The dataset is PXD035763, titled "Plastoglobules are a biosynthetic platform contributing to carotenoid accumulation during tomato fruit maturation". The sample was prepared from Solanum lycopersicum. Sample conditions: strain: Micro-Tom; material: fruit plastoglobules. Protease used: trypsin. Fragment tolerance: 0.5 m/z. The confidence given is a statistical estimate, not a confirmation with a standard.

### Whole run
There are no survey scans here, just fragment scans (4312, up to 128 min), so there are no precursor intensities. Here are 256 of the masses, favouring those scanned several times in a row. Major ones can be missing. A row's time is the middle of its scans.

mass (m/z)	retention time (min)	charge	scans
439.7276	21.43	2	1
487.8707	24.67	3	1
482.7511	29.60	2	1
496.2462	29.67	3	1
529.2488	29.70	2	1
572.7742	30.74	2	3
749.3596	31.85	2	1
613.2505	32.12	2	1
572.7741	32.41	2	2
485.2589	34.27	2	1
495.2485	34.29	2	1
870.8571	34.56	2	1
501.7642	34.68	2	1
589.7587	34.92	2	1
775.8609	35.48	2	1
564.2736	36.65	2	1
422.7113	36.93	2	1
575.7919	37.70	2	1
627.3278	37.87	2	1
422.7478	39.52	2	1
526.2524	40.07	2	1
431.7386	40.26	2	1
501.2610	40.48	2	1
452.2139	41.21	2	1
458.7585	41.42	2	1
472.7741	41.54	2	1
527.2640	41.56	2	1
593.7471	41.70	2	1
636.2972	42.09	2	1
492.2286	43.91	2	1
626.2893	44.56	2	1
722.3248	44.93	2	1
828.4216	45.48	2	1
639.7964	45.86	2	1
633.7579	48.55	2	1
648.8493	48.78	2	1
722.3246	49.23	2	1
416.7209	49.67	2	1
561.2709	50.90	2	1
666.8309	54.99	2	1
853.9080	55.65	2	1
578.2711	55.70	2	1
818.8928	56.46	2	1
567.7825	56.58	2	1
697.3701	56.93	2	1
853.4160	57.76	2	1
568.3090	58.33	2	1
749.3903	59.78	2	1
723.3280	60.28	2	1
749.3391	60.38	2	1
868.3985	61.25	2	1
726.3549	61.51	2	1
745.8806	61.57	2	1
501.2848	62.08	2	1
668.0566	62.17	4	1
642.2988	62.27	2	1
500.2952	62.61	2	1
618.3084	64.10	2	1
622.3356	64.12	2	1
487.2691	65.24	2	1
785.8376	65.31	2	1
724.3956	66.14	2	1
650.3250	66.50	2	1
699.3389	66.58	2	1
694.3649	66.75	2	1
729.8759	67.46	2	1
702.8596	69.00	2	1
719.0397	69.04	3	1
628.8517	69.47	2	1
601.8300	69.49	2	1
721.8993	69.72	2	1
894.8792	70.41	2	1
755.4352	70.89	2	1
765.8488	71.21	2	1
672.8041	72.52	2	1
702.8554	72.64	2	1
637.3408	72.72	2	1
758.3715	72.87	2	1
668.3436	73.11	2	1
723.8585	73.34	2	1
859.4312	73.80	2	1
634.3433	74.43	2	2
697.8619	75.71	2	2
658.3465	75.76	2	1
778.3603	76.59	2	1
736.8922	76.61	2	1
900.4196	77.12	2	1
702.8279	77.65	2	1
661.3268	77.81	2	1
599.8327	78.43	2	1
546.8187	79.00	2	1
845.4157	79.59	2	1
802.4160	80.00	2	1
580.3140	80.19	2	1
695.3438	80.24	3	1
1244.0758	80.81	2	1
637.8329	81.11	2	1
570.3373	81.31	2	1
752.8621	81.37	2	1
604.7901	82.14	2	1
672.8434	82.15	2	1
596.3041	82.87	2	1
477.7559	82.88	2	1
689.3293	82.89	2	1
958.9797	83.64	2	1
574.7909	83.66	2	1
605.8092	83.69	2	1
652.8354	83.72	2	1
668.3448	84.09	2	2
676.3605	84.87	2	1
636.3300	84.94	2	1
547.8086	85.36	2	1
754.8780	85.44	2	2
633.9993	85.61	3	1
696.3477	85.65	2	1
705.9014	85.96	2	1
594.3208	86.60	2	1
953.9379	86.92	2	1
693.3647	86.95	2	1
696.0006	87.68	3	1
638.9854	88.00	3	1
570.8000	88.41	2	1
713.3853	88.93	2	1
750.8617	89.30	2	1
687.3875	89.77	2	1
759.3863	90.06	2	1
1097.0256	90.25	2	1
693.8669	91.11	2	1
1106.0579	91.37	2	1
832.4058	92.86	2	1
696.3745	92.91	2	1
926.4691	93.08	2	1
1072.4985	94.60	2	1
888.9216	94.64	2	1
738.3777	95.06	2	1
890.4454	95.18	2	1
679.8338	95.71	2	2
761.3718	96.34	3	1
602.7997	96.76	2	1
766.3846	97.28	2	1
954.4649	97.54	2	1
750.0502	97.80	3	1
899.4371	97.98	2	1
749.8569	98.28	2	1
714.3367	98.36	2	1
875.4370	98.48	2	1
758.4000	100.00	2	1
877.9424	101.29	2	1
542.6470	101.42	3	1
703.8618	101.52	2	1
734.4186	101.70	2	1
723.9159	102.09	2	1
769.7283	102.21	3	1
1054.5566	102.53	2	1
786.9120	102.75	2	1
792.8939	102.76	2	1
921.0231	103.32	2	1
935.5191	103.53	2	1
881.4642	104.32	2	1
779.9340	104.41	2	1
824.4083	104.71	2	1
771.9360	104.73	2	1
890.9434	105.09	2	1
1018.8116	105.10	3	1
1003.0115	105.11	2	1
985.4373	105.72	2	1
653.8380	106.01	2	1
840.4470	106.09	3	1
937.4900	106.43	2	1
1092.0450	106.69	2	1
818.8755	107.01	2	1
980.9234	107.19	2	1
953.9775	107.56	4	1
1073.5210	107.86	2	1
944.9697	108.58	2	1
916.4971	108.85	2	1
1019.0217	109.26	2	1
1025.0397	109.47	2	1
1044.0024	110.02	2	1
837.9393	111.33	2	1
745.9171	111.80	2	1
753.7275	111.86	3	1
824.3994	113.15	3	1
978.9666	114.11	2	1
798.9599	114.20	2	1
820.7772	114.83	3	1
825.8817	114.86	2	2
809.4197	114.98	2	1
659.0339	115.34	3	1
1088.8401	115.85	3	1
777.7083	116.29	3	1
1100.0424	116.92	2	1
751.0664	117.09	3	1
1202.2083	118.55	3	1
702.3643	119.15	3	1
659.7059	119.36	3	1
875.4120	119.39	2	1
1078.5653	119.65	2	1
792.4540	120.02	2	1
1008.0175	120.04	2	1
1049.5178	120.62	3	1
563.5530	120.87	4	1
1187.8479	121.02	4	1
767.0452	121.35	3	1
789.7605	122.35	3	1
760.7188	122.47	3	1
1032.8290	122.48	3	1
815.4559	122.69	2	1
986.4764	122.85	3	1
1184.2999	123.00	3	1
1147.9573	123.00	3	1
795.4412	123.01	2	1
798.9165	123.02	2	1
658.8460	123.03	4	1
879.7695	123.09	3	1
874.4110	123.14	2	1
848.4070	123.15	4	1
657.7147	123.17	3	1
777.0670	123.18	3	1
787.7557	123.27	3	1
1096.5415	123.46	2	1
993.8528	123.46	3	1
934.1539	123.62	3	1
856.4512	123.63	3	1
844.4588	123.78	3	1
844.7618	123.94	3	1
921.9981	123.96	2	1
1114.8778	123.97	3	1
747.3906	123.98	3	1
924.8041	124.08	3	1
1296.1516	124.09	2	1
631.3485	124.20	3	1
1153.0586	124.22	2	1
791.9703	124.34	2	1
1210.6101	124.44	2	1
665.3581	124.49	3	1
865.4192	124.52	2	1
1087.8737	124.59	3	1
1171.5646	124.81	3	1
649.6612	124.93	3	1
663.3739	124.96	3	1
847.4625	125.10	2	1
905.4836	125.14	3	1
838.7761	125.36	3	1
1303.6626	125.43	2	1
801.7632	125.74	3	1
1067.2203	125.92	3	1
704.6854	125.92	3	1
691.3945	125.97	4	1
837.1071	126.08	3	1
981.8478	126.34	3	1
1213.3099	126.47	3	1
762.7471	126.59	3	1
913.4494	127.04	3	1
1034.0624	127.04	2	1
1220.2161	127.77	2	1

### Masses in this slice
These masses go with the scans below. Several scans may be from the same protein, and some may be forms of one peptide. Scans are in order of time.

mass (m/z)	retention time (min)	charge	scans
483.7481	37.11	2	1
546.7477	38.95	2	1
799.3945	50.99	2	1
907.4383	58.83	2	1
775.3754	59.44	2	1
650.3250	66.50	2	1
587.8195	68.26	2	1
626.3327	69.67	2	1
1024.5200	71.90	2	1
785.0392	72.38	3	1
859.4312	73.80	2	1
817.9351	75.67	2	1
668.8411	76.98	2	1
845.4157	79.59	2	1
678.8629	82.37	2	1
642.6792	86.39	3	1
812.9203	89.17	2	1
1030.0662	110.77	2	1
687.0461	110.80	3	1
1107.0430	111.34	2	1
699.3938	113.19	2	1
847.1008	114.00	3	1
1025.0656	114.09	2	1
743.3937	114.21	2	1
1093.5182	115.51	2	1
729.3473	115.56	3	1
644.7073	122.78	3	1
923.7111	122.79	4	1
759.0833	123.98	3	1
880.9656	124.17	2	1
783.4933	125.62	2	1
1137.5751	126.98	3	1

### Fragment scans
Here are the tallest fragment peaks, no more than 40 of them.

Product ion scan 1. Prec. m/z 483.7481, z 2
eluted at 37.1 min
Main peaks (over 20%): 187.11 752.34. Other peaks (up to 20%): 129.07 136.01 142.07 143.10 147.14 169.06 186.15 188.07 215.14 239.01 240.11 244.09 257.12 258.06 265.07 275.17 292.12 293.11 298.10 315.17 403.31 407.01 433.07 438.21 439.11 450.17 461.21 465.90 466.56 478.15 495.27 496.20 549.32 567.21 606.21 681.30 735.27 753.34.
Annotated peaks:
147.14	y1 +K
275.17	y2 +Q
438.21	y3 +Y
567.21	y4 +E
681.30	y5 +N
752.34	y6 +A
215.14	b2 +TI
129.07	y1-H2O
257.12	y2-H2O
549.32	y4-H2O
735.27	y6-NH3
187.11	a2
136.01	imm(Y)
439.11	y3 M+1
753.34	y6 M+1
Interpretation: TIANEYQK - 99%
From: Annexin (AN34, O81536)

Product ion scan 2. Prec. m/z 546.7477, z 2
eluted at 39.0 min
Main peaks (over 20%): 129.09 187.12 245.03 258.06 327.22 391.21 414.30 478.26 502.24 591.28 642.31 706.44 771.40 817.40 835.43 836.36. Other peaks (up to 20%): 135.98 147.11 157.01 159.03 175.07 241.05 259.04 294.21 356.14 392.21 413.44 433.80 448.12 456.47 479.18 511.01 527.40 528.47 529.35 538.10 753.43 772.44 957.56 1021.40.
Annotated peaks:
147.11	y1 +K
294.21	y2 +M[Oxidation]
391.21	y3 +P
478.26	y4 +S
591.28	y5 +L
706.44	y6 +D
835.43	y7 +E
1021.40	y9 +GE
129.09	b2 +AG
258.06	b3 +E
502.24	b5 +ED
817.40	y7-H2O
771.40	a8
392.21	y3 M+1
479.18	y4 M+1
836.36	y7 M+1
Interpretation: AGEEDLSPM[Oxidation]K - 99%
From: Abhydrolase superfamily protein (Lehsr203, A0A3Q7F3E2)

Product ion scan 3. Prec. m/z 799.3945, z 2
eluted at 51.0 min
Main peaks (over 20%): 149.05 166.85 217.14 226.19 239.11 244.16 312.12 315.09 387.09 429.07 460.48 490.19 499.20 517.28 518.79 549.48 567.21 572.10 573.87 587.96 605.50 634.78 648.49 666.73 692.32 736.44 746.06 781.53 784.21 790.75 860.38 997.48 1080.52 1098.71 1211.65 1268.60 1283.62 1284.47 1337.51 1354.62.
Annotated peaks:
244.16	y2 +PK
315.09	y3 +A
517.28	y5 +SD
860.38	y8 +TNQ
997.48	y9 +H
1098.71	y10 +T
1211.65	y11 +L
1268.60	y12 +G
634.78	y12++
217.14	b2 +DT
387.09	b4 +LG
1283.62	b12
1354.62	b13 +A
226.19	y2-H2O
1080.52	y10-H2O
312.12	b3-H2O
499.20	y9++ or y5-H2O
1284.47	b12 M+1
Interpretation: DTLGLTHTNQSDAPK - 99%
From: Neutral leucine aminopeptidase, chloroplastic (LapN, Q42876)

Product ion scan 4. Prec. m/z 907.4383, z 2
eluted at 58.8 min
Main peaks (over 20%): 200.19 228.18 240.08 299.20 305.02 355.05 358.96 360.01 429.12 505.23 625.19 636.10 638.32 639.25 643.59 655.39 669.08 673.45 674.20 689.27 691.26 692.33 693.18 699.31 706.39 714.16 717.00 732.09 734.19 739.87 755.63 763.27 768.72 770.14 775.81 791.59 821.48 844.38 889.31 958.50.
Annotated peaks:
505.23	y5
673.45	y7 +PA
844.38	y9 +GN
958.50	y10 +N
228.18	b2 +NL
299.20	b3 +A
639.25	b7-H2O
200.19	a2
Interpretation: NLAAGDDQANGNPASLTGK - 90%
From: Ras-related protein Rab11D (LOC101260785, A0A3Q7IQR8)

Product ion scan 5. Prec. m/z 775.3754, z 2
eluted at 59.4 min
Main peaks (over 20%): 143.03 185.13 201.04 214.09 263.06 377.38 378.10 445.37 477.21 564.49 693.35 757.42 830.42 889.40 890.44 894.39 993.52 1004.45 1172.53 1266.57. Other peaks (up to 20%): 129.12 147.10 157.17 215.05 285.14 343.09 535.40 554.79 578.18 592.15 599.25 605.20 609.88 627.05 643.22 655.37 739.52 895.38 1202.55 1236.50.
Annotated peaks:
147.10	y1 +K
377.38	y3 +TE
535.40	y5 +SA
693.35	y7 +TG
889.40	y9 +PV
445.37	y9++
1004.45	y10 +D
1266.57	y12 +DM[Oxidation]
185.13	b2 +IA
129.12	y1-H2O
643.22	b6-H2O
157.17	a2
890.44	y9 M+1
Interpretation: IAVDM[Oxidation]DPVTGSATEK - 99%
From: Abhydrolase superfamily protein (Lehsr203, A0A3Q7F3E2)

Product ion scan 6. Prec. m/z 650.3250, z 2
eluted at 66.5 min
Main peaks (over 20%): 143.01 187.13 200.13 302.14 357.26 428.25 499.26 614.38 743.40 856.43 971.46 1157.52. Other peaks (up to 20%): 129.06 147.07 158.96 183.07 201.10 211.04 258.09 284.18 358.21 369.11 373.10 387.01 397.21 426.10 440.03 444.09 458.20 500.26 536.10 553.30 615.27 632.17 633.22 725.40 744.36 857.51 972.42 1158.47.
Annotated peaks:
147.07	y1 +K
357.26	y3 +PL
428.25	y4 +A
499.26	y5 +A
614.38	y6 +D
743.40	y7 +E
856.43	y8 +I
971.46	y9 +D
1157.52	y11 +GE
143.01	b2 +AA
200.13	b3 +G
444.09	b5 +ED
129.06	y1-H2O
725.40	y7-H2O
183.07	b3-NH3
426.10	b5-H2O
358.21	y3 M+1
744.36	y7 M+1
857.51	y8 M+1
972.42	y9 M+1
1158.47	y11 M+1
Interpretation: AAGEDIEDAAPLK - 99%
From: Major facilitator superfamily (MFS) profile domain-containing protein (A0A3Q7F959)

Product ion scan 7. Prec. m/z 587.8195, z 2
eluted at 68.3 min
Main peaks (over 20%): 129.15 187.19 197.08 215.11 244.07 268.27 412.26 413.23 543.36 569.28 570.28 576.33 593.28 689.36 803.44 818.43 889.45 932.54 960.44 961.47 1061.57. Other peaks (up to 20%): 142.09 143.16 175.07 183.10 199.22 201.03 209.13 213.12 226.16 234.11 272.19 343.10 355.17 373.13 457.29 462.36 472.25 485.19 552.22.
Annotated peaks:
234.11	y2 +SK
462.36	y4 +DI
576.33	y5 +N
689.36	y6 +L
818.43	y7 +E
889.45	y8 +A
960.44	y9 +A
1061.57	y10 +T
215.11	b2 +IT
129.15	y1-H2O
197.08	b2-H2O
268.27	b3-H2O
187.19	a2
961.47	y9 M+1
Interpretation: ITAAELNDISK - 99%
From: Zeta-carotene desaturase, chloroplastic/chromoplastic (ZDS, Q9SE20)

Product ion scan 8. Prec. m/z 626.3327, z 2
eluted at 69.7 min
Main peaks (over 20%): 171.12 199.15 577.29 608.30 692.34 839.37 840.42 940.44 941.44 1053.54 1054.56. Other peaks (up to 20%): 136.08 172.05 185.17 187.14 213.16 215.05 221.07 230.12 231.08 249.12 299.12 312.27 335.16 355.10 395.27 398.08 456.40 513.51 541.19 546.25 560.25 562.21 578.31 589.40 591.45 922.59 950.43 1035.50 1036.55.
Annotated peaks:
335.16	y3 +TSK
577.29	y5 +NQ
692.34	y6 +D
839.37	y7 +F
940.44	y8 +T
1053.54	y9 +L
199.15	b2 +VV
312.27	b3 +L
1035.50	y9-H2O
395.27	b4-H2O
171.12	a2
578.31	y5 M+1
840.42	y7 M+1
941.44	y8 M+1
1054.56	y9 M+1
Interpretation: VVLTFDNQTSK - 99%
From: Patellin-3 (A0A3Q7IXE6)

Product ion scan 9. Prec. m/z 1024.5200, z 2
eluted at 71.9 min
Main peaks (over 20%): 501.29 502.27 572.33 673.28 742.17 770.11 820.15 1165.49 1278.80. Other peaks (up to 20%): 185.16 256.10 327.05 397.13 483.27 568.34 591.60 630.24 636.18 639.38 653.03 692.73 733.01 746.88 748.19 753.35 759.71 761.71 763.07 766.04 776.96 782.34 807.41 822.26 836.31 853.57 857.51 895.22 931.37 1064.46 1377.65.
Annotated peaks:
501.29	y5
572.33	y6 +A
673.28	y7 +T
836.31	y8 +Y
1064.46	y10 +NN
1165.49	y11 +T
1278.80	y12 +I
1377.65	y13 +V
185.16	b2 +IA
256.10	b3 +A
327.05	b4 +A
770.11	b8
483.27	y5-H2O
753.35	b8-NH3
502.27	y5 M+1
Interpretation: IAAANETVITNNYTAPEAGK - 99%
From: Patellin-3 (A0A3Q7IXE6)

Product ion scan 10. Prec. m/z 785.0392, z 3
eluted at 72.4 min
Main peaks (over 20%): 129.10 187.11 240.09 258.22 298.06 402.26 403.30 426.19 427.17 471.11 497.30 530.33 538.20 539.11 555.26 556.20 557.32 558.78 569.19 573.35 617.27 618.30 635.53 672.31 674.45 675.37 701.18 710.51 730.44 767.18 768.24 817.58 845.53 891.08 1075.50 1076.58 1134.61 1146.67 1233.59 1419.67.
Annotated peaks:
402.26	y4
530.33	y5 +K
730.44	y7 +TV
845.53	y8 +D
1075.50	y10 +TE
538.20	y10++
1146.67	y11 +A
1233.59	y12 +S
617.27	y12++
1419.67	y14 +AD
710.51	y14++
767.18	y15++ +I
817.58	y16++ +T
891.08	y17++ +F
187.11	b2 +EG
573.35	b5 +EQE
129.10	y1-H2O
298.06	b3-H2O
426.19	b4-H2O
555.26	b5-H2O
403.30	y4 M+1
1076.58	y10 M+1
Interpretation: EGEQEFTIADSATEDTVKPASK - 99%
From: Patellin-3 (A0A3Q7IXE6)

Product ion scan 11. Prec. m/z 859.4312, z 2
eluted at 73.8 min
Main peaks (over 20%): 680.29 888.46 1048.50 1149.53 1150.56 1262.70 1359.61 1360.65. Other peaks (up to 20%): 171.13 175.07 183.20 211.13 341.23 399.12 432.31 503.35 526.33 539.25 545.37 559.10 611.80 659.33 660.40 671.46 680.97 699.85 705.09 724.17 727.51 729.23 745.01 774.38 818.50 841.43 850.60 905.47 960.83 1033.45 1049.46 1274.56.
Annotated peaks:
175.07	y1 +R
432.31	y4 +SAV
545.37	y5 +L
659.33	y6 +N
774.38	y7 +D
888.46	y8 +N
1048.50	y9 +C[Carbamidomethyl]
1149.53	y10 +T
1262.70	y11 +I
1359.61	y12 +P
680.29	y12++
724.17	y13++ +S
171.13	b2 +IG
671.46	y12-H2O++
341.23	b4-H2O
850.60	precursor-H2O++
1049.46	y9 M+1
1150.56	y10 M+1
1360.65	y12 M+1
Interpretation: IGTSPITC[Carbamidomethyl]NDNLSAVR - 99%
From: Anion-transporting ATPase-like domain-containing protein (LOC101267705, A0A3Q7GEU9)

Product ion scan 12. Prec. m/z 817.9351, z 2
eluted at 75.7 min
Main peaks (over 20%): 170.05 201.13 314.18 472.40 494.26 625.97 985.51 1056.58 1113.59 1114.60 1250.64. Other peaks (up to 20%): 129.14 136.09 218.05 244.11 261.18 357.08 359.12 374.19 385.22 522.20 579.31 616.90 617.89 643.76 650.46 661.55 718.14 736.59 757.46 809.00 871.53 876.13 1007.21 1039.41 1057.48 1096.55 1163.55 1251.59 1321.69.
Annotated peaks:
359.12	y3 +ALR
472.40	y4 +I
757.46	y7 +GLD
871.53	y8 +N
985.51	y9 +N
1056.58	y10 +A
1113.59	y11 +G
1250.64	y12 +H
625.97	y12++
1321.69	y13 +A
661.55	y13++
718.14	y14++ +L
201.13	b2 +AE
314.18	b3 +L
385.22	b4 +A
522.20	b5 +H
579.31	b6 +G
650.46	b7 +A
1163.55	b12
1096.55	y11-NH3
616.90	y12-H2O++
494.26	a5
809.00	precursor-H2O++
1057.48	y10 M+1
1114.60	y11 M+1
1251.59	y12 M+1
Interpretation: AELAHGANNGLDIALR - 99%
From: Cytosolic ascorbate peroxidase 1 (APX1, Q3I5C4)

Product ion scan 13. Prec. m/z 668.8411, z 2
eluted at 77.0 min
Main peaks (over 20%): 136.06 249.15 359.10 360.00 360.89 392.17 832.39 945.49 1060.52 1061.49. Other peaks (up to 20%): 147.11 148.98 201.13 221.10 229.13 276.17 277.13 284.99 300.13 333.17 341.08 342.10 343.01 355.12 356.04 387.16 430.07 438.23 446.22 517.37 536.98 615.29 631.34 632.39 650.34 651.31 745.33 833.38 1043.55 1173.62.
Annotated peaks:
147.11	y1 +K
276.17	y2 +E
333.17	y3 +G
446.22	y4 +L
517.37	y5 +A
631.34	y6 +N
745.33	y7 +N
832.39	y8 +S
945.49	y9 +L
1060.52	y10 +D
1173.62	y11 +L
277.13	b2 +YL
392.17	b3 +D
1043.55	b10-H2O
249.15	a2
833.38	y8 M+1
Interpretation: YLDLSNNALGEK - 99%
From: WPP domain-containing protein (A0A3Q7IZX3)

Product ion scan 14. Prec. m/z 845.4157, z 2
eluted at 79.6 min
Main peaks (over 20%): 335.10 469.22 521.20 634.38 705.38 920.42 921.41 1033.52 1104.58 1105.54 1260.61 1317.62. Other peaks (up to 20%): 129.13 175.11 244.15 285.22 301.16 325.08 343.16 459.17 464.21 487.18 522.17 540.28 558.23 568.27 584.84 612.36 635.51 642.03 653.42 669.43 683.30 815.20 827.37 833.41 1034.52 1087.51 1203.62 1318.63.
Annotated peaks:
175.11	y1 +R
335.10	y2 +C[Carbamidomethyl]
464.21	y3 +E
521.20	y4 +G
634.38	y5 +L
705.38	y6 +A
833.41	y7 +Q
920.42	y8 +S
1033.52	y9 +L
1104.58	y10 +A
1203.62	y11 +V
1260.61	y12 +G
1317.62	y13 +G
244.15	b3 +VGS
487.18	b6 +EGG
1087.51	y10-NH3
469.22	b6-H2O
568.27	b7-H2O
129.13	a2
459.17	a6
558.23	a7
522.17	y4 M+1
921.41	y8 M+1
1034.52	y9 M+1
1105.54	y10 M+1
1318.63	y13 M+1
Interpretation: VGSEGGVALSQALGEC[Carbamidomethyl]R - 99%
From: WPP domain-containing protein (A0A3Q7IZX3)

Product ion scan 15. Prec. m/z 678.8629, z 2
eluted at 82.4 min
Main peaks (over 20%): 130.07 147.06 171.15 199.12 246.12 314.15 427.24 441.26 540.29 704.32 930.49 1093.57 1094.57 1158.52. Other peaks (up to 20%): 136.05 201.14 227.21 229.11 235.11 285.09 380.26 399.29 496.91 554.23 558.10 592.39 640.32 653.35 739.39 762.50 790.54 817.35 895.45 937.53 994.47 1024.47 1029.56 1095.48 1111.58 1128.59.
Annotated peaks:
147.06	y1 +Q
246.12	y2 +V
704.32	y6
817.35	y7 +I
930.49	y8 +I
1158.52	y10 +DL
199.12	b2 +VV
314.15	b3 +D
427.24	b4 +L
540.29	b5 +I
653.35	b6 +I
790.54	b7 +H
937.53	b8 +M[Oxidation]
1024.47	b9 +S
1111.58	b10 +S
130.07	y1-NH3
229.11	y2-NH3
1093.57	b10-H2O
171.15	a2
399.29	a4
762.50	a7
Interpretation: VVDLIIHM[Oxidation]SSVQ - 99%
From: a variant or close relative of Glyceraldehyde-3-phosphate dehydrogenase (LOC101255800, A0A3Q7HUQ3)

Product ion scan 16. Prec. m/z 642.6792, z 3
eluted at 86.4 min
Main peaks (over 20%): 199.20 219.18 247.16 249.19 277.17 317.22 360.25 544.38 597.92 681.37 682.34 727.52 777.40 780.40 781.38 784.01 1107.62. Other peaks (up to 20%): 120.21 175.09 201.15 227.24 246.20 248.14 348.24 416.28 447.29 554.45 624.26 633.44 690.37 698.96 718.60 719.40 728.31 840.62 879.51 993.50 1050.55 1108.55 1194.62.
Annotated peaks:
175.09	y1 +R
246.20	y2 +A
317.22	y3 +A
416.28	y4 +V
544.38	y5 +Q
681.37	y6 +H
780.40	y7 +V
879.51	y8 +V
993.50	y9 +N
1050.55	y10 +G
1107.62	y11 +G
554.45	y11++
1194.62	y12 +S
597.92	y12++
698.96	y14++ +DS
727.52	y15++ +G
784.01	y16++ +I
840.62	y17++ +L
247.16	b2 +VF
360.25	b3 +L
718.60	y15-H2O++
219.18	a2
120.21	imm(F)
682.34	y6 M+1
781.38	y7 M+1
1108.55	y11 M+1
Interpretation: VFLIGDSSGGNVVHQVAAR - 99%
From: Abhydrolase superfamily protein (Lehsr203, A0A3Q7F3E2)

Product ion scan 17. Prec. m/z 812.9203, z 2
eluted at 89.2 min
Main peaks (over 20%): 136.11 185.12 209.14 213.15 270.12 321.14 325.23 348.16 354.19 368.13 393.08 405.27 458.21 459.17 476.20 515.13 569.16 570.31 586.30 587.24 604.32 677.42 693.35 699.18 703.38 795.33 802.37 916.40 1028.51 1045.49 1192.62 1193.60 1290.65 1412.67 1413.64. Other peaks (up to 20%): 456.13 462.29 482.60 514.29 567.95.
Annotated peaks:
348.16	y3 +NSK
476.20	y4 +Q
604.32	y5 +Q
703.38	y6 +V
802.37	y7 +V
916.40	y8 +N
1045.49	y9 +E
1192.62	y10 +F
1412.67	y12 +GY
213.15	b2 +LV
270.12	b3 +G
458.21	y4-H2O
459.17	y4-NH3
586.30	y5-H2O
587.24	y5-NH3
1028.51	y9-NH3
514.29	y9-H2O++
185.12	a2
405.27	a4
136.11	imm(Y)
1193.60	y10 M+1
1413.64	y12 M+1
Interpretation: LVGYFENVVQQNSK - 99%
From: Anion-transporting ATPase-like domain-containing protein (LOC101267705, A0A3Q7GEU9)

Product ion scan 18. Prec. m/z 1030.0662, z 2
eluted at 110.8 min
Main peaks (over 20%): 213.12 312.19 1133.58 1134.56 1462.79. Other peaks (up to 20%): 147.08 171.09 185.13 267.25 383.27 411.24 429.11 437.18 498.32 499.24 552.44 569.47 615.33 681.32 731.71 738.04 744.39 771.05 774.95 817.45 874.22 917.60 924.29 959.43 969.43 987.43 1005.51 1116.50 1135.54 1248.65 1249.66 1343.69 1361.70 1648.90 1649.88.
Annotated peaks:
147.08	y1 +K
1133.58	y10
1248.65	y11 +D
1361.70	y12 +L
1462.79	y13 +T
731.71	y13++
1648.90	y14 +W
924.29	y16++ +VV
213.12	b2 +LV
312.19	b3 +V
411.24	b4 +V
1116.50	y10-NH3
1343.69	y12-H2O
1005.51	b9-H2O
185.13	a2
383.27	a4
569.47	a5
1134.56	y10 M+1
1249.66	y11 M+1
1649.88	y14 M+1
Interpretation: LVVVWTLDPAERDAYLAK - 90%
From: Annexin (AN34, O81536)

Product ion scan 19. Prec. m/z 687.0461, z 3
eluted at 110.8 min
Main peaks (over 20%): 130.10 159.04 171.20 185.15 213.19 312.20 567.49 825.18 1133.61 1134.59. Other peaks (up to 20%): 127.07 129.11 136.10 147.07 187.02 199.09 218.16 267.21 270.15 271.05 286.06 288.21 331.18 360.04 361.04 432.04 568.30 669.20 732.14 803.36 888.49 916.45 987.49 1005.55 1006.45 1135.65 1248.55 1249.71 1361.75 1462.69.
The same neutral mass as scan 18, in a different charge state and at about the same time. The peaks in common include that scan's b2, b3, y1, y10, y11, y13 and y13++.
Annotated peaks:
147.07	y1 +K
218.16	y2 +A
331.18	y3 +L
1133.61	y10
567.49	y10++
1248.55	y11 +D
1462.69	y13 +TL
732.14	y13++
825.18	y14++ +W
213.19	b2 +LV
312.20	b3 +V
129.11	y1-H2O
130.10	y1-NH3
1005.55	b9-H2O
185.15	a2
1361.75	y12 or b12-H2O
136.10	imm(Y)
159.04	imm(W)
1134.59	y10 M+1
1249.71	y11 M+1
Interpretation: LVVVWTLDPAERDAYLAK - 99%
From: Annexin (AN34, O81536)

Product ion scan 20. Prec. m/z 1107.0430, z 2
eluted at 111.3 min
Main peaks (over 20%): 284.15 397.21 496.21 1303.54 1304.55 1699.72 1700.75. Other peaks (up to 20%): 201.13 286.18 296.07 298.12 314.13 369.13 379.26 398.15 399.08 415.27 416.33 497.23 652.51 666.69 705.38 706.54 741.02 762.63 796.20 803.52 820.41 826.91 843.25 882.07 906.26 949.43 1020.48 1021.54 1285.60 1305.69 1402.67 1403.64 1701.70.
Annotated peaks:
416.33	y3 +QLR
705.38	y5 +C[Carbamidomethyl]E
820.41	y6 +D
949.43	y7 +E
1020.48	y8 +A
1303.54	y11 +PSV
652.51	y11++
1402.67	y12 +V
1699.72	y15 +PAE
201.13	b2 +[Acetyl]-AS
314.13	b3 +L
415.27	b4 +T
1285.60	y11-H2O
296.07	b3-H2O
397.21	b4-H2O
496.21	b5-H2O
286.18	a3
398.15	b4-H2O M+1
497.23	b5-H2O M+1
706.54	y5 M+1
1021.54	y8 M+1
1304.55	y11 M+1
1403.64	y12 M+1
1700.75	y15 M+1
Interpretation: [Acetyl]-ASLTVPAEVPSVAEDC[Carbamidomethyl]EQLR - 99%
From: Annexin (AN34, O81536)

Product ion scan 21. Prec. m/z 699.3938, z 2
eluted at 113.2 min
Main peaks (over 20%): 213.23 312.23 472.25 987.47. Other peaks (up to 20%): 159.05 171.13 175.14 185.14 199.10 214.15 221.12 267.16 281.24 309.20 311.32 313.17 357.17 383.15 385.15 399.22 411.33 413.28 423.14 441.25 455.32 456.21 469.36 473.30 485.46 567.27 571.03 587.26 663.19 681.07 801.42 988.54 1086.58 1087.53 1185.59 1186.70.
Against scan 19, the neutral mass is about 661.34 Da lighter. The peaks in common include that scan's b2 and b3. Shifted by that mass: that scan's y10 to 472.25 (y4 here), y11 to 587.26 (y5 here), y13 to 801.42 (y7 here).
Annotated peaks:
175.14	y1 +R
472.25	y4 +PAE
587.26	y5 +D
801.42	y7 +TL
987.47	y8 +W
1086.58	y9 +V
1185.59	y10 +V
213.23	b2 +LV
312.23	b3 +V
411.33	b4 +V
357.17	y3-H2O
455.32	y4-NH3
185.14	a2
159.05	imm(W)
473.30	y4 M+1
988.54	y8 M+1
1087.53	y9 M+1
1186.70	y10 M+1
Interpretation: LVVVWTLDPAER - 99%
From: Annexin (AN34, O81536)

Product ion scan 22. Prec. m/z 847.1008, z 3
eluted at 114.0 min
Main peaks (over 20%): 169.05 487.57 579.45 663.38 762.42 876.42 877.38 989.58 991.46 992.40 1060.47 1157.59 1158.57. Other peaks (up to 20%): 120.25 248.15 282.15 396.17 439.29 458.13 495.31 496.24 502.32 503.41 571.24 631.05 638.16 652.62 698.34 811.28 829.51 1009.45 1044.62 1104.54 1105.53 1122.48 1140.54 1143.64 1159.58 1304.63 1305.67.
Annotated peaks:
248.15	y2 +TK
663.38	y6
762.42	y7 +V
876.42	y8 +N
989.58	y9 +I
495.31	y9++
1060.47	y10 +A
1157.59	y11 +P
579.45	y11++
1304.63	y12 +F
1009.45	b9
1122.48	b10 +L
1140.54	y11-NH3
991.46	b9-H2O
1104.54	b10-H2O
1105.53	b10-NH3
1044.62	b19-H2O++
1158.57	y11 M+1
1305.67	y12 M+1
Interpretation: LYQM[Oxidation]QANGSLLFPAINVNDSVTK - 90%
From: Adenosylhomocysteinase (SAHH, A0A3Q7I9U4)

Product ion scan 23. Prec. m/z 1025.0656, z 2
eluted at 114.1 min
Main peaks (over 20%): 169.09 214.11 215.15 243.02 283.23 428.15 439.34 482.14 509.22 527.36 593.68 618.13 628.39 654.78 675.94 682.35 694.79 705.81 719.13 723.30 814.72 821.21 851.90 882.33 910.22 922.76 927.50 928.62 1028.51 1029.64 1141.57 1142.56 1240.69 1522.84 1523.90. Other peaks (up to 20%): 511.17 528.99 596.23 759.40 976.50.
Annotated peaks:
759.40	y7
927.50	y9 +PA
1028.51	y10 +T
1141.57	y11 +L
1240.69	y12 +V
1522.84	y15 +PAN
243.02	b2 +EL
527.36	b5 +VNA
509.22	b5-H2O
215.15	a2
428.15	a4
596.23	a6
928.62	y9 M+1
1029.64	y10 M+1
1142.56	y11 M+1
1523.90	y15 M+1
Interpretation: ELVNAPANVLTPAVLAEEAK - 75%; alternatively ELVNAPANIVTPAVLAEEAK - 10%
The fragments do not clearly separate these candidates.
From: Neutral leucine aminopeptidase, chloroplastic (LapN, Q42876), if the peptide is right

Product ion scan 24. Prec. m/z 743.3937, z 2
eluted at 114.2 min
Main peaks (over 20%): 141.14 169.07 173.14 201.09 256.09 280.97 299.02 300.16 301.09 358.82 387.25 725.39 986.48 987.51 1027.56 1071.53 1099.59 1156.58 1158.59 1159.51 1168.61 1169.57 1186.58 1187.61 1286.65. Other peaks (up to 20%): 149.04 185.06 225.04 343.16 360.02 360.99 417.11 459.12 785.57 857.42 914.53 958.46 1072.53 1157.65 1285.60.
Annotated peaks:
300.16	y3 +PAI
387.25	y4 +S
785.57	y7 +REL
914.53	y8 +E
1027.56	y9 +I
1156.58	y10 +E
1285.60	y11 +E
201.09	b2 +SL
459.12	b4 +EE
857.42	b7 +IER
986.48	b8 +E
1099.59	b9 +L
1186.58	b10 +S
185.06	y2-H2O
1168.61	b10-H2O
173.14	a2
958.46	a8
987.51	b8 M+1
1157.65	y10 M+1
1187.61	b10 M+1
Interpretation: SLEEIERELSPAI - 99%
From: Major facilitator superfamily (MFS) profile domain-containing protein (A0A3Q7F959)

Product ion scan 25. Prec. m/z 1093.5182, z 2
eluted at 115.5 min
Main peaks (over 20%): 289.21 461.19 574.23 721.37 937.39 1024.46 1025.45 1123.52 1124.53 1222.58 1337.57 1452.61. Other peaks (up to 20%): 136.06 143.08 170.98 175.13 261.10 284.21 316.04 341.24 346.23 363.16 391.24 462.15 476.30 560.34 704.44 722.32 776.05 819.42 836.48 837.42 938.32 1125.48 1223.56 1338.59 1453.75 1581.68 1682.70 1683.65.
Annotated peaks:
175.13	y1 +R
289.21	y2 +N
461.19	y4 +GD
574.23	y5 +L
721.37	y6 +F
836.48	y7 +D
937.39	y8 +T
1024.46	y9 +S
1123.52	y10 +V
1222.58	y11 +V
1337.57	y12 +D
1452.61	y13 +D
1581.68	y14 +E
1682.70	y15 +T
170.98	b2 +GI
284.21	b3 +L
341.24	b4 +G
819.42	y7-NH3
143.08	a2
476.30	a5
136.06	imm(Y)
462.15	y4 M+1
722.32	y6 M+1
938.32	y8 M+1
1025.45	y9 M+1
1124.53	y10 M+1
1223.56	y11 M+1
1338.59	y12 M+1
1453.75	y13 M+1
1683.65	y15 M+1
Interpretation: GILGYTEDDVVSTDFLGDNR - 99%
From: Glyceraldehyde-3-phosphate dehydrogenase (LOC101255800, A0A3Q7HUQ3)

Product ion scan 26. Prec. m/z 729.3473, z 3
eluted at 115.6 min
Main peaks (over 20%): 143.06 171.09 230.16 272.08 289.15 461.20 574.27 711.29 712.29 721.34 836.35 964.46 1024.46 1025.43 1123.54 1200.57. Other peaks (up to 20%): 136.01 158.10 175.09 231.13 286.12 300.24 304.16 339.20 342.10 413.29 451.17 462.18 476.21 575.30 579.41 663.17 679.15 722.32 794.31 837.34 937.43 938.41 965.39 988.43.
Same neutral mass as scan 25, in a different charge state and at about the same time. The peaks in common include that scan's y2, y4, y5, y6, y7, y8, y9 and y10.
Annotated peaks:
175.09	y1 +R
289.15	y2 +N
461.20	y4 +GD
574.27	y5 +L
721.34	y6 +F
836.35	y7 +D
937.43	y8 +T
1024.46	y9 +S
1123.54	y10 +V
171.09	b2 +GI
964.46	b9
158.10	y1-NH3
272.08	y2-NH3
143.06	a2
136.01	imm(Y)
462.18	y4 M+1
575.30	y5 M+1
722.32	y6 M+1
837.34	y7 M+1
938.41	y8 M+1
965.39	b9 M+1
1025.43	y9 M+1
Interpretation: GILGYTEDDVVSTDFLGDNR - 99%
From: Glyceraldehyde-3-phosphate dehydrogenase (LOC101255800, A0A3Q7HUQ3)

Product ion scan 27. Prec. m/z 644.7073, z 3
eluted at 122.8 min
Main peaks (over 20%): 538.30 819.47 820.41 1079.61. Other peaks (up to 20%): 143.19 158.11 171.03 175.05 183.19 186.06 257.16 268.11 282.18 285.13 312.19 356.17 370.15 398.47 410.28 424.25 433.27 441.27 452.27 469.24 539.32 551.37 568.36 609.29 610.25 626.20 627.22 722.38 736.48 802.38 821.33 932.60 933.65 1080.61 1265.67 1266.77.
Annotated peaks:
175.05	y1 +R
312.19	y2 +H
538.30	y4 +PE
609.29	y5 +A
722.38	y6 +L
819.47	y7 +P
410.28	y7++
932.60	y8 +L
1079.61	y9 +F
1265.67	y11 +SV
171.03	b2 +VA
285.13	b3 +N
356.17	b4 +A
469.24	b5 +I
568.36	b6 +V
158.11	y1-NH3
424.25	y3-NH3
268.11	b3-NH3
452.27	b5-NH3
551.37	b6-NH3
736.48	b8-H2O
257.16	a3
143.19	a2 or b3++
539.32	y4 M+1
610.25	y5 M+1
820.41	y7 M+1
933.65	y8 M+1
1080.61	y9 M+1
1266.77	y11 M+1
Interpretation: VANAIVVSVFLPLAPEHR - 99%
From: Abhydrolase superfamily protein (Lehsr203, A0A3Q7F3E2)

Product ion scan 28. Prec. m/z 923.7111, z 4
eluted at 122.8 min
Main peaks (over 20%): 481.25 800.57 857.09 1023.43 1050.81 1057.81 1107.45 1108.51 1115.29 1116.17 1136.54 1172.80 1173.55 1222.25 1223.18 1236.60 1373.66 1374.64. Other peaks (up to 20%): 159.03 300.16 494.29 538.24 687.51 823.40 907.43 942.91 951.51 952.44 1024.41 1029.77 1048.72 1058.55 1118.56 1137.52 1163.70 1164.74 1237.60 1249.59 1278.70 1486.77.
Annotated peaks:
494.29	y4
823.40	y7 +AEE
951.51	y8 +K
1107.45	y10 +GV
1236.60	y11 +E
1373.66	y12 +H
687.51	y12++
1486.77	y13 +I
800.57	y14++ +L
857.09	y15++ +L
907.43	y16++ +T
942.91	y17++ +A
1057.81	y20++ +GGD
1115.29	y21++ +D
1172.80	y22++ +D
1222.25	y23++ +V
1278.70	y24++ +I
1050.81	y31+++
300.16	b3 +ALD
1023.43	b11
1136.54	b12 +L
1249.59	b13 +I
1048.72	y20-H2O++
1163.70	y22-H2O++
1118.56	b12-H2O
159.03	imm(W)
952.44	y8 M+1
1024.41	b11 M+1
1108.51	y10 M+1
1137.52	b12 M+1
1237.60	y11 M+1
1374.64	y12 M+1
Interpretation: ALDWGPGGGPDLIVDDGGDATLLIHEGVKAEEEFAK - 99%
From: Adenosylhomocysteinase (SAHH, A0A3Q7I9U4)

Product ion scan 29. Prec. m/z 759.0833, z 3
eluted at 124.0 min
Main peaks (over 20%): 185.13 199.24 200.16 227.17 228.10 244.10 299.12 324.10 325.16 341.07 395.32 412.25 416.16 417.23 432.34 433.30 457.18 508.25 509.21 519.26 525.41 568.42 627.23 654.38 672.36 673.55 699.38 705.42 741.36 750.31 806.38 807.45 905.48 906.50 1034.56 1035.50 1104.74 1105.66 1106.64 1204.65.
Annotated peaks:
432.34	y4
519.26	y5 +S
705.42	y6 +W
806.38	y7 +T
905.48	y8 +V
1034.56	y9 +E
1204.65	y11 +GL
228.10	b2 +QV
412.25	b4 +LA
525.41	b5 +L
672.36	b6 +F
654.38	b6-H2O
807.45	y7 M+1
906.50	y8 M+1
1035.50	y9 M+1
Interpretation: QVLALFPSSQGLEVTWSSVVK - 99%
From: a variant or close relative of Zeta-carotene desaturase, chloroplastic/chromoplastic (ZDS, Q9SE20)

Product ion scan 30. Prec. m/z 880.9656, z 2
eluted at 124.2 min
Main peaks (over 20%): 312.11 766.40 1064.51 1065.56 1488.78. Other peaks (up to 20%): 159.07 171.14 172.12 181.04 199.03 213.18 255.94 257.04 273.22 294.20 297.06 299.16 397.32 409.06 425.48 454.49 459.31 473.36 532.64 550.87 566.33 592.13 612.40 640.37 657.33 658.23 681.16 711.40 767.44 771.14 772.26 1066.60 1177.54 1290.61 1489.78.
Annotated peaks:
294.20	y2 +FK
766.40	y6
1064.51	y9 +PSN
532.64	y9++
1177.54	y10 +I
1290.61	y11 +L
1488.78	y13 +PT
273.22	b3 +NGT
255.94	b3-NH3
566.33	b6-H2O
767.44	y6 M+1
1065.56	y9 M+1
1489.78	y13 M+1
Interpretation: NGTPTLIPSNPFDLFK - 90%
From: protoporphyrinogen oxidase (A0A3Q7FEP9)

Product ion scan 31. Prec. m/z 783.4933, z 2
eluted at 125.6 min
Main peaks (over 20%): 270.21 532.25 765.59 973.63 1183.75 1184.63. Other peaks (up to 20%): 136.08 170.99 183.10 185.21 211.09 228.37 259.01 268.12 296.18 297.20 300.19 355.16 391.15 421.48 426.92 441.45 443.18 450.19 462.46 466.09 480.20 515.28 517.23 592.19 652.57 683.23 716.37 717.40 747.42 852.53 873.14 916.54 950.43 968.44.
Annotated peaks:
532.25	y4
716.37	y6 +AI
916.54	y8 +SI
973.63	y9 +G
1183.75	y11 +PI
170.99	b2 +VA
270.21	b3 +V
480.20	b5 +LP
515.28	y4-NH3
355.16	a4
717.40	y6 M+1
1184.63	y11 M+1
Interpretation: VAVLPIGSIAIPLFR - 99%
From: Trafficking protein particle complex II-specific subunit 120 homolog (LOC101266526, A0A3Q7HSF3)

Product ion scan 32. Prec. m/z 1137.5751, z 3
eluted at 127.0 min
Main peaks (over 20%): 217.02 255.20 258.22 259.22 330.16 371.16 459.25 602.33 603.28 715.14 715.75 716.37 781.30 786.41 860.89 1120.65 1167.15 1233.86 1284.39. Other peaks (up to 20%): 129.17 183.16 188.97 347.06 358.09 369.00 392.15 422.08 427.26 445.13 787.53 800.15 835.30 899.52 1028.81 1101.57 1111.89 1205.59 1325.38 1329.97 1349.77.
Annotated peaks:
392.15	y4
602.33	y6 +PI
786.41	y8 +AL
899.52	y9 +L
1111.89	y20++
1233.86	y22++ +PF
1284.39	y23++ +T
217.02	b2 +SE
330.16	b3 +L
459.25	b4 +E
716.37	b6 +QE
129.17	y1-H2O
188.97	a2
603.28	y6 M+1
Interpretation: SELEQEQTPFLTLDMVDKFMELALPIGSTK - 90%
From: Abhydrolase superfamily protein (Lehsr203, A0A3Q7F3E2)

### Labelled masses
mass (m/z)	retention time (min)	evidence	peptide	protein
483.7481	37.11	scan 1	TIANEYQK	AN34
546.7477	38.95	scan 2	AGEEDLSPM[Oxidation]K	Lehsr203
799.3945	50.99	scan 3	DTLGLTHTNQSDAPK	LapN
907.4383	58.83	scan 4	NLAAGDDQANGNPASLTGK	Ras-related protein Rab11D (A0A3Q7IQR8)
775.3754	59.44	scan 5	IAVDM[Oxidation]DPVTGSATEK	Lehsr203
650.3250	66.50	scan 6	AAGEDIEDAAPLK	Major facilitator superfamily (MFS) profile domain-containing protein (A0A3Q7F959)
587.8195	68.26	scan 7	ITAAELNDISK	ZDS
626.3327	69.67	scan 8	VVLTFDNQTSK	Patellin-3 (A0A3Q7IXE6)
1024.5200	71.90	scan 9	IAAANETVITNNYTAPEAGK	Patellin-3 (A0A3Q7IXE6)
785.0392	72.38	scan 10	EGEQEFTIADSATEDTVKPASK	Patellin-3 (A0A3Q7IXE6)
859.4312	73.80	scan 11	IGTSPITC[Carbamidomethyl]NDNLSAVR	Anion-transporting ATPase-like domain-containing protein (A0A3Q7GEU9)
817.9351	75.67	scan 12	AELAHGANNGLDIALR	APX1
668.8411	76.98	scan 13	YLDLSNNALGEK	WPP domain-containing protein (A0A3Q7IZX3)
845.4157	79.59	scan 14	VGSEGGVALSQALGEC[Carbamidomethyl]R	WPP domain-containing protein (A0A3Q7IZX3)
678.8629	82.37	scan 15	VVDLIIHM[Oxidation]SSVQ	a variant or close relative of Glyceraldehyde-3-phosphate dehydrogenase (A0A3Q7HUQ3)
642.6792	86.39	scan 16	VFLIGDSSGGNVVHQVAAR	Lehsr203
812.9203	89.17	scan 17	LVGYFENVVQQNSK	Anion-transporting ATPase-like domain-containing protein (A0A3Q7GEU9)
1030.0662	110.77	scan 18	LVVVWTLDPAERDAYLAK	AN34
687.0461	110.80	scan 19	LVVVWTLDPAERDAYLAK	AN34
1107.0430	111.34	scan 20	[Acetyl]-ASLTVPAEVPSVAEDC[Carbamidomethyl]EQLR	AN34
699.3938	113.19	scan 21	LVVVWTLDPAER	AN34
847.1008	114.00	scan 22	LYQM[Oxidation]QANGSLLFPAINVNDSVTK	SAHH
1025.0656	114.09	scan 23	ELVNAPANVLTPAVLAEEAK (uncertain)	LapN, if the peptide is right
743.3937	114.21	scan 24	SLEEIERELSPAI	Major facilitator superfamily (MFS) profile domain-containing protein (A0A3Q7F959)
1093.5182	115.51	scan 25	GILGYTEDDVVSTDFLGDNR	Glyceraldehyde-3-phosphate dehydrogenase (A0A3Q7HUQ3)
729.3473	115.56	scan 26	GILGYTEDDVVSTDFLGDNR	Glyceraldehyde-3-phosphate dehydrogenase (A0A3Q7HUQ3)
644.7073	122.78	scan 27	VANAIVVSVFLPLAPEHR	Lehsr203
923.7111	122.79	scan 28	ALDWGPGGGPDLIVDDGGDATLLIHEGVKAEEEFAK	SAHH
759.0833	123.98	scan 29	QVLALFPSSQGLEVTWSSVVK	a variant or close relative of ZDS
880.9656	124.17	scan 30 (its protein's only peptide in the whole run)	NGTPTLIPSNPFDLFK	protoporphyrinogen oxidase (A0A3Q7FEP9) (rests on one peptide)
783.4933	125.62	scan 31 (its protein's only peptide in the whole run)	VAVLPIGSIAIPLFR	Trafficking protein particle complex II-specific subunit 120 homolog (A0A3Q7HSF3) (rests on one peptide)
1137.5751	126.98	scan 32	SELEQEQTPFLTLDMVDKFMELALPIGSTK	Lehsr203

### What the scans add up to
- Scans 1, 18, 19, 20 and 21: 4 peptides of Annexin (AN34, O81536). These scans cover residues 2-21, 76-93 and 276-283 of its 314 residues.
- Scans 2, 5, 16, 27 and 32: 5 peptides of Abhydrolase superfamily protein (Lehsr203, A0A3Q7F3E2). These scans cover residues 111-128, 165-193, 212-241 and 309-323 of its 335 residues.
- Scans 6 and 24: 2 peptides of Major facilitator superfamily (MFS) profile domain-containing protein (A0A3Q7F959). These scans cover residues 82-94 and 557-569 of its 569 residues.
- Scans 7 and 29: 2 peptides of Zeta-carotene desaturase, chloroplastic/chromoplastic (ZDS, Q9SE20) or of its close relatives.
- Scans 8, 9 and 10: 3 peptides of Patellin-3 (A0A3Q7IXE6). These scans cover residues 476-497 and 545-575 of its 589 residues.
- Scans 11 and 17: 2 peptides of Anion-transporting ATPase-like domain-containing protein (LOC101267705, A0A3Q7GEU9). These scans cover residues 114-129 and 183-196 of its 461 residues.
- Scans 13 and 14: 2 peptides of WPP domain-containing protein (A0A3Q7IZX3). These scans cover residues 243-254 and 335-351 of its 564 residues.
- Scans 15, 25 and 26: 2 peptides of Glyceraldehyde-3-phosphate dehydrogenase (LOC101255800, A0A3Q7HUQ3) or of its close relatives.
- Scans 22 and 28: 2 peptides of Adenosylhomocysteinase (SAHH, A0A3Q7I9U4). These scans cover residues 124-159 and 213-235 of its 485 residues.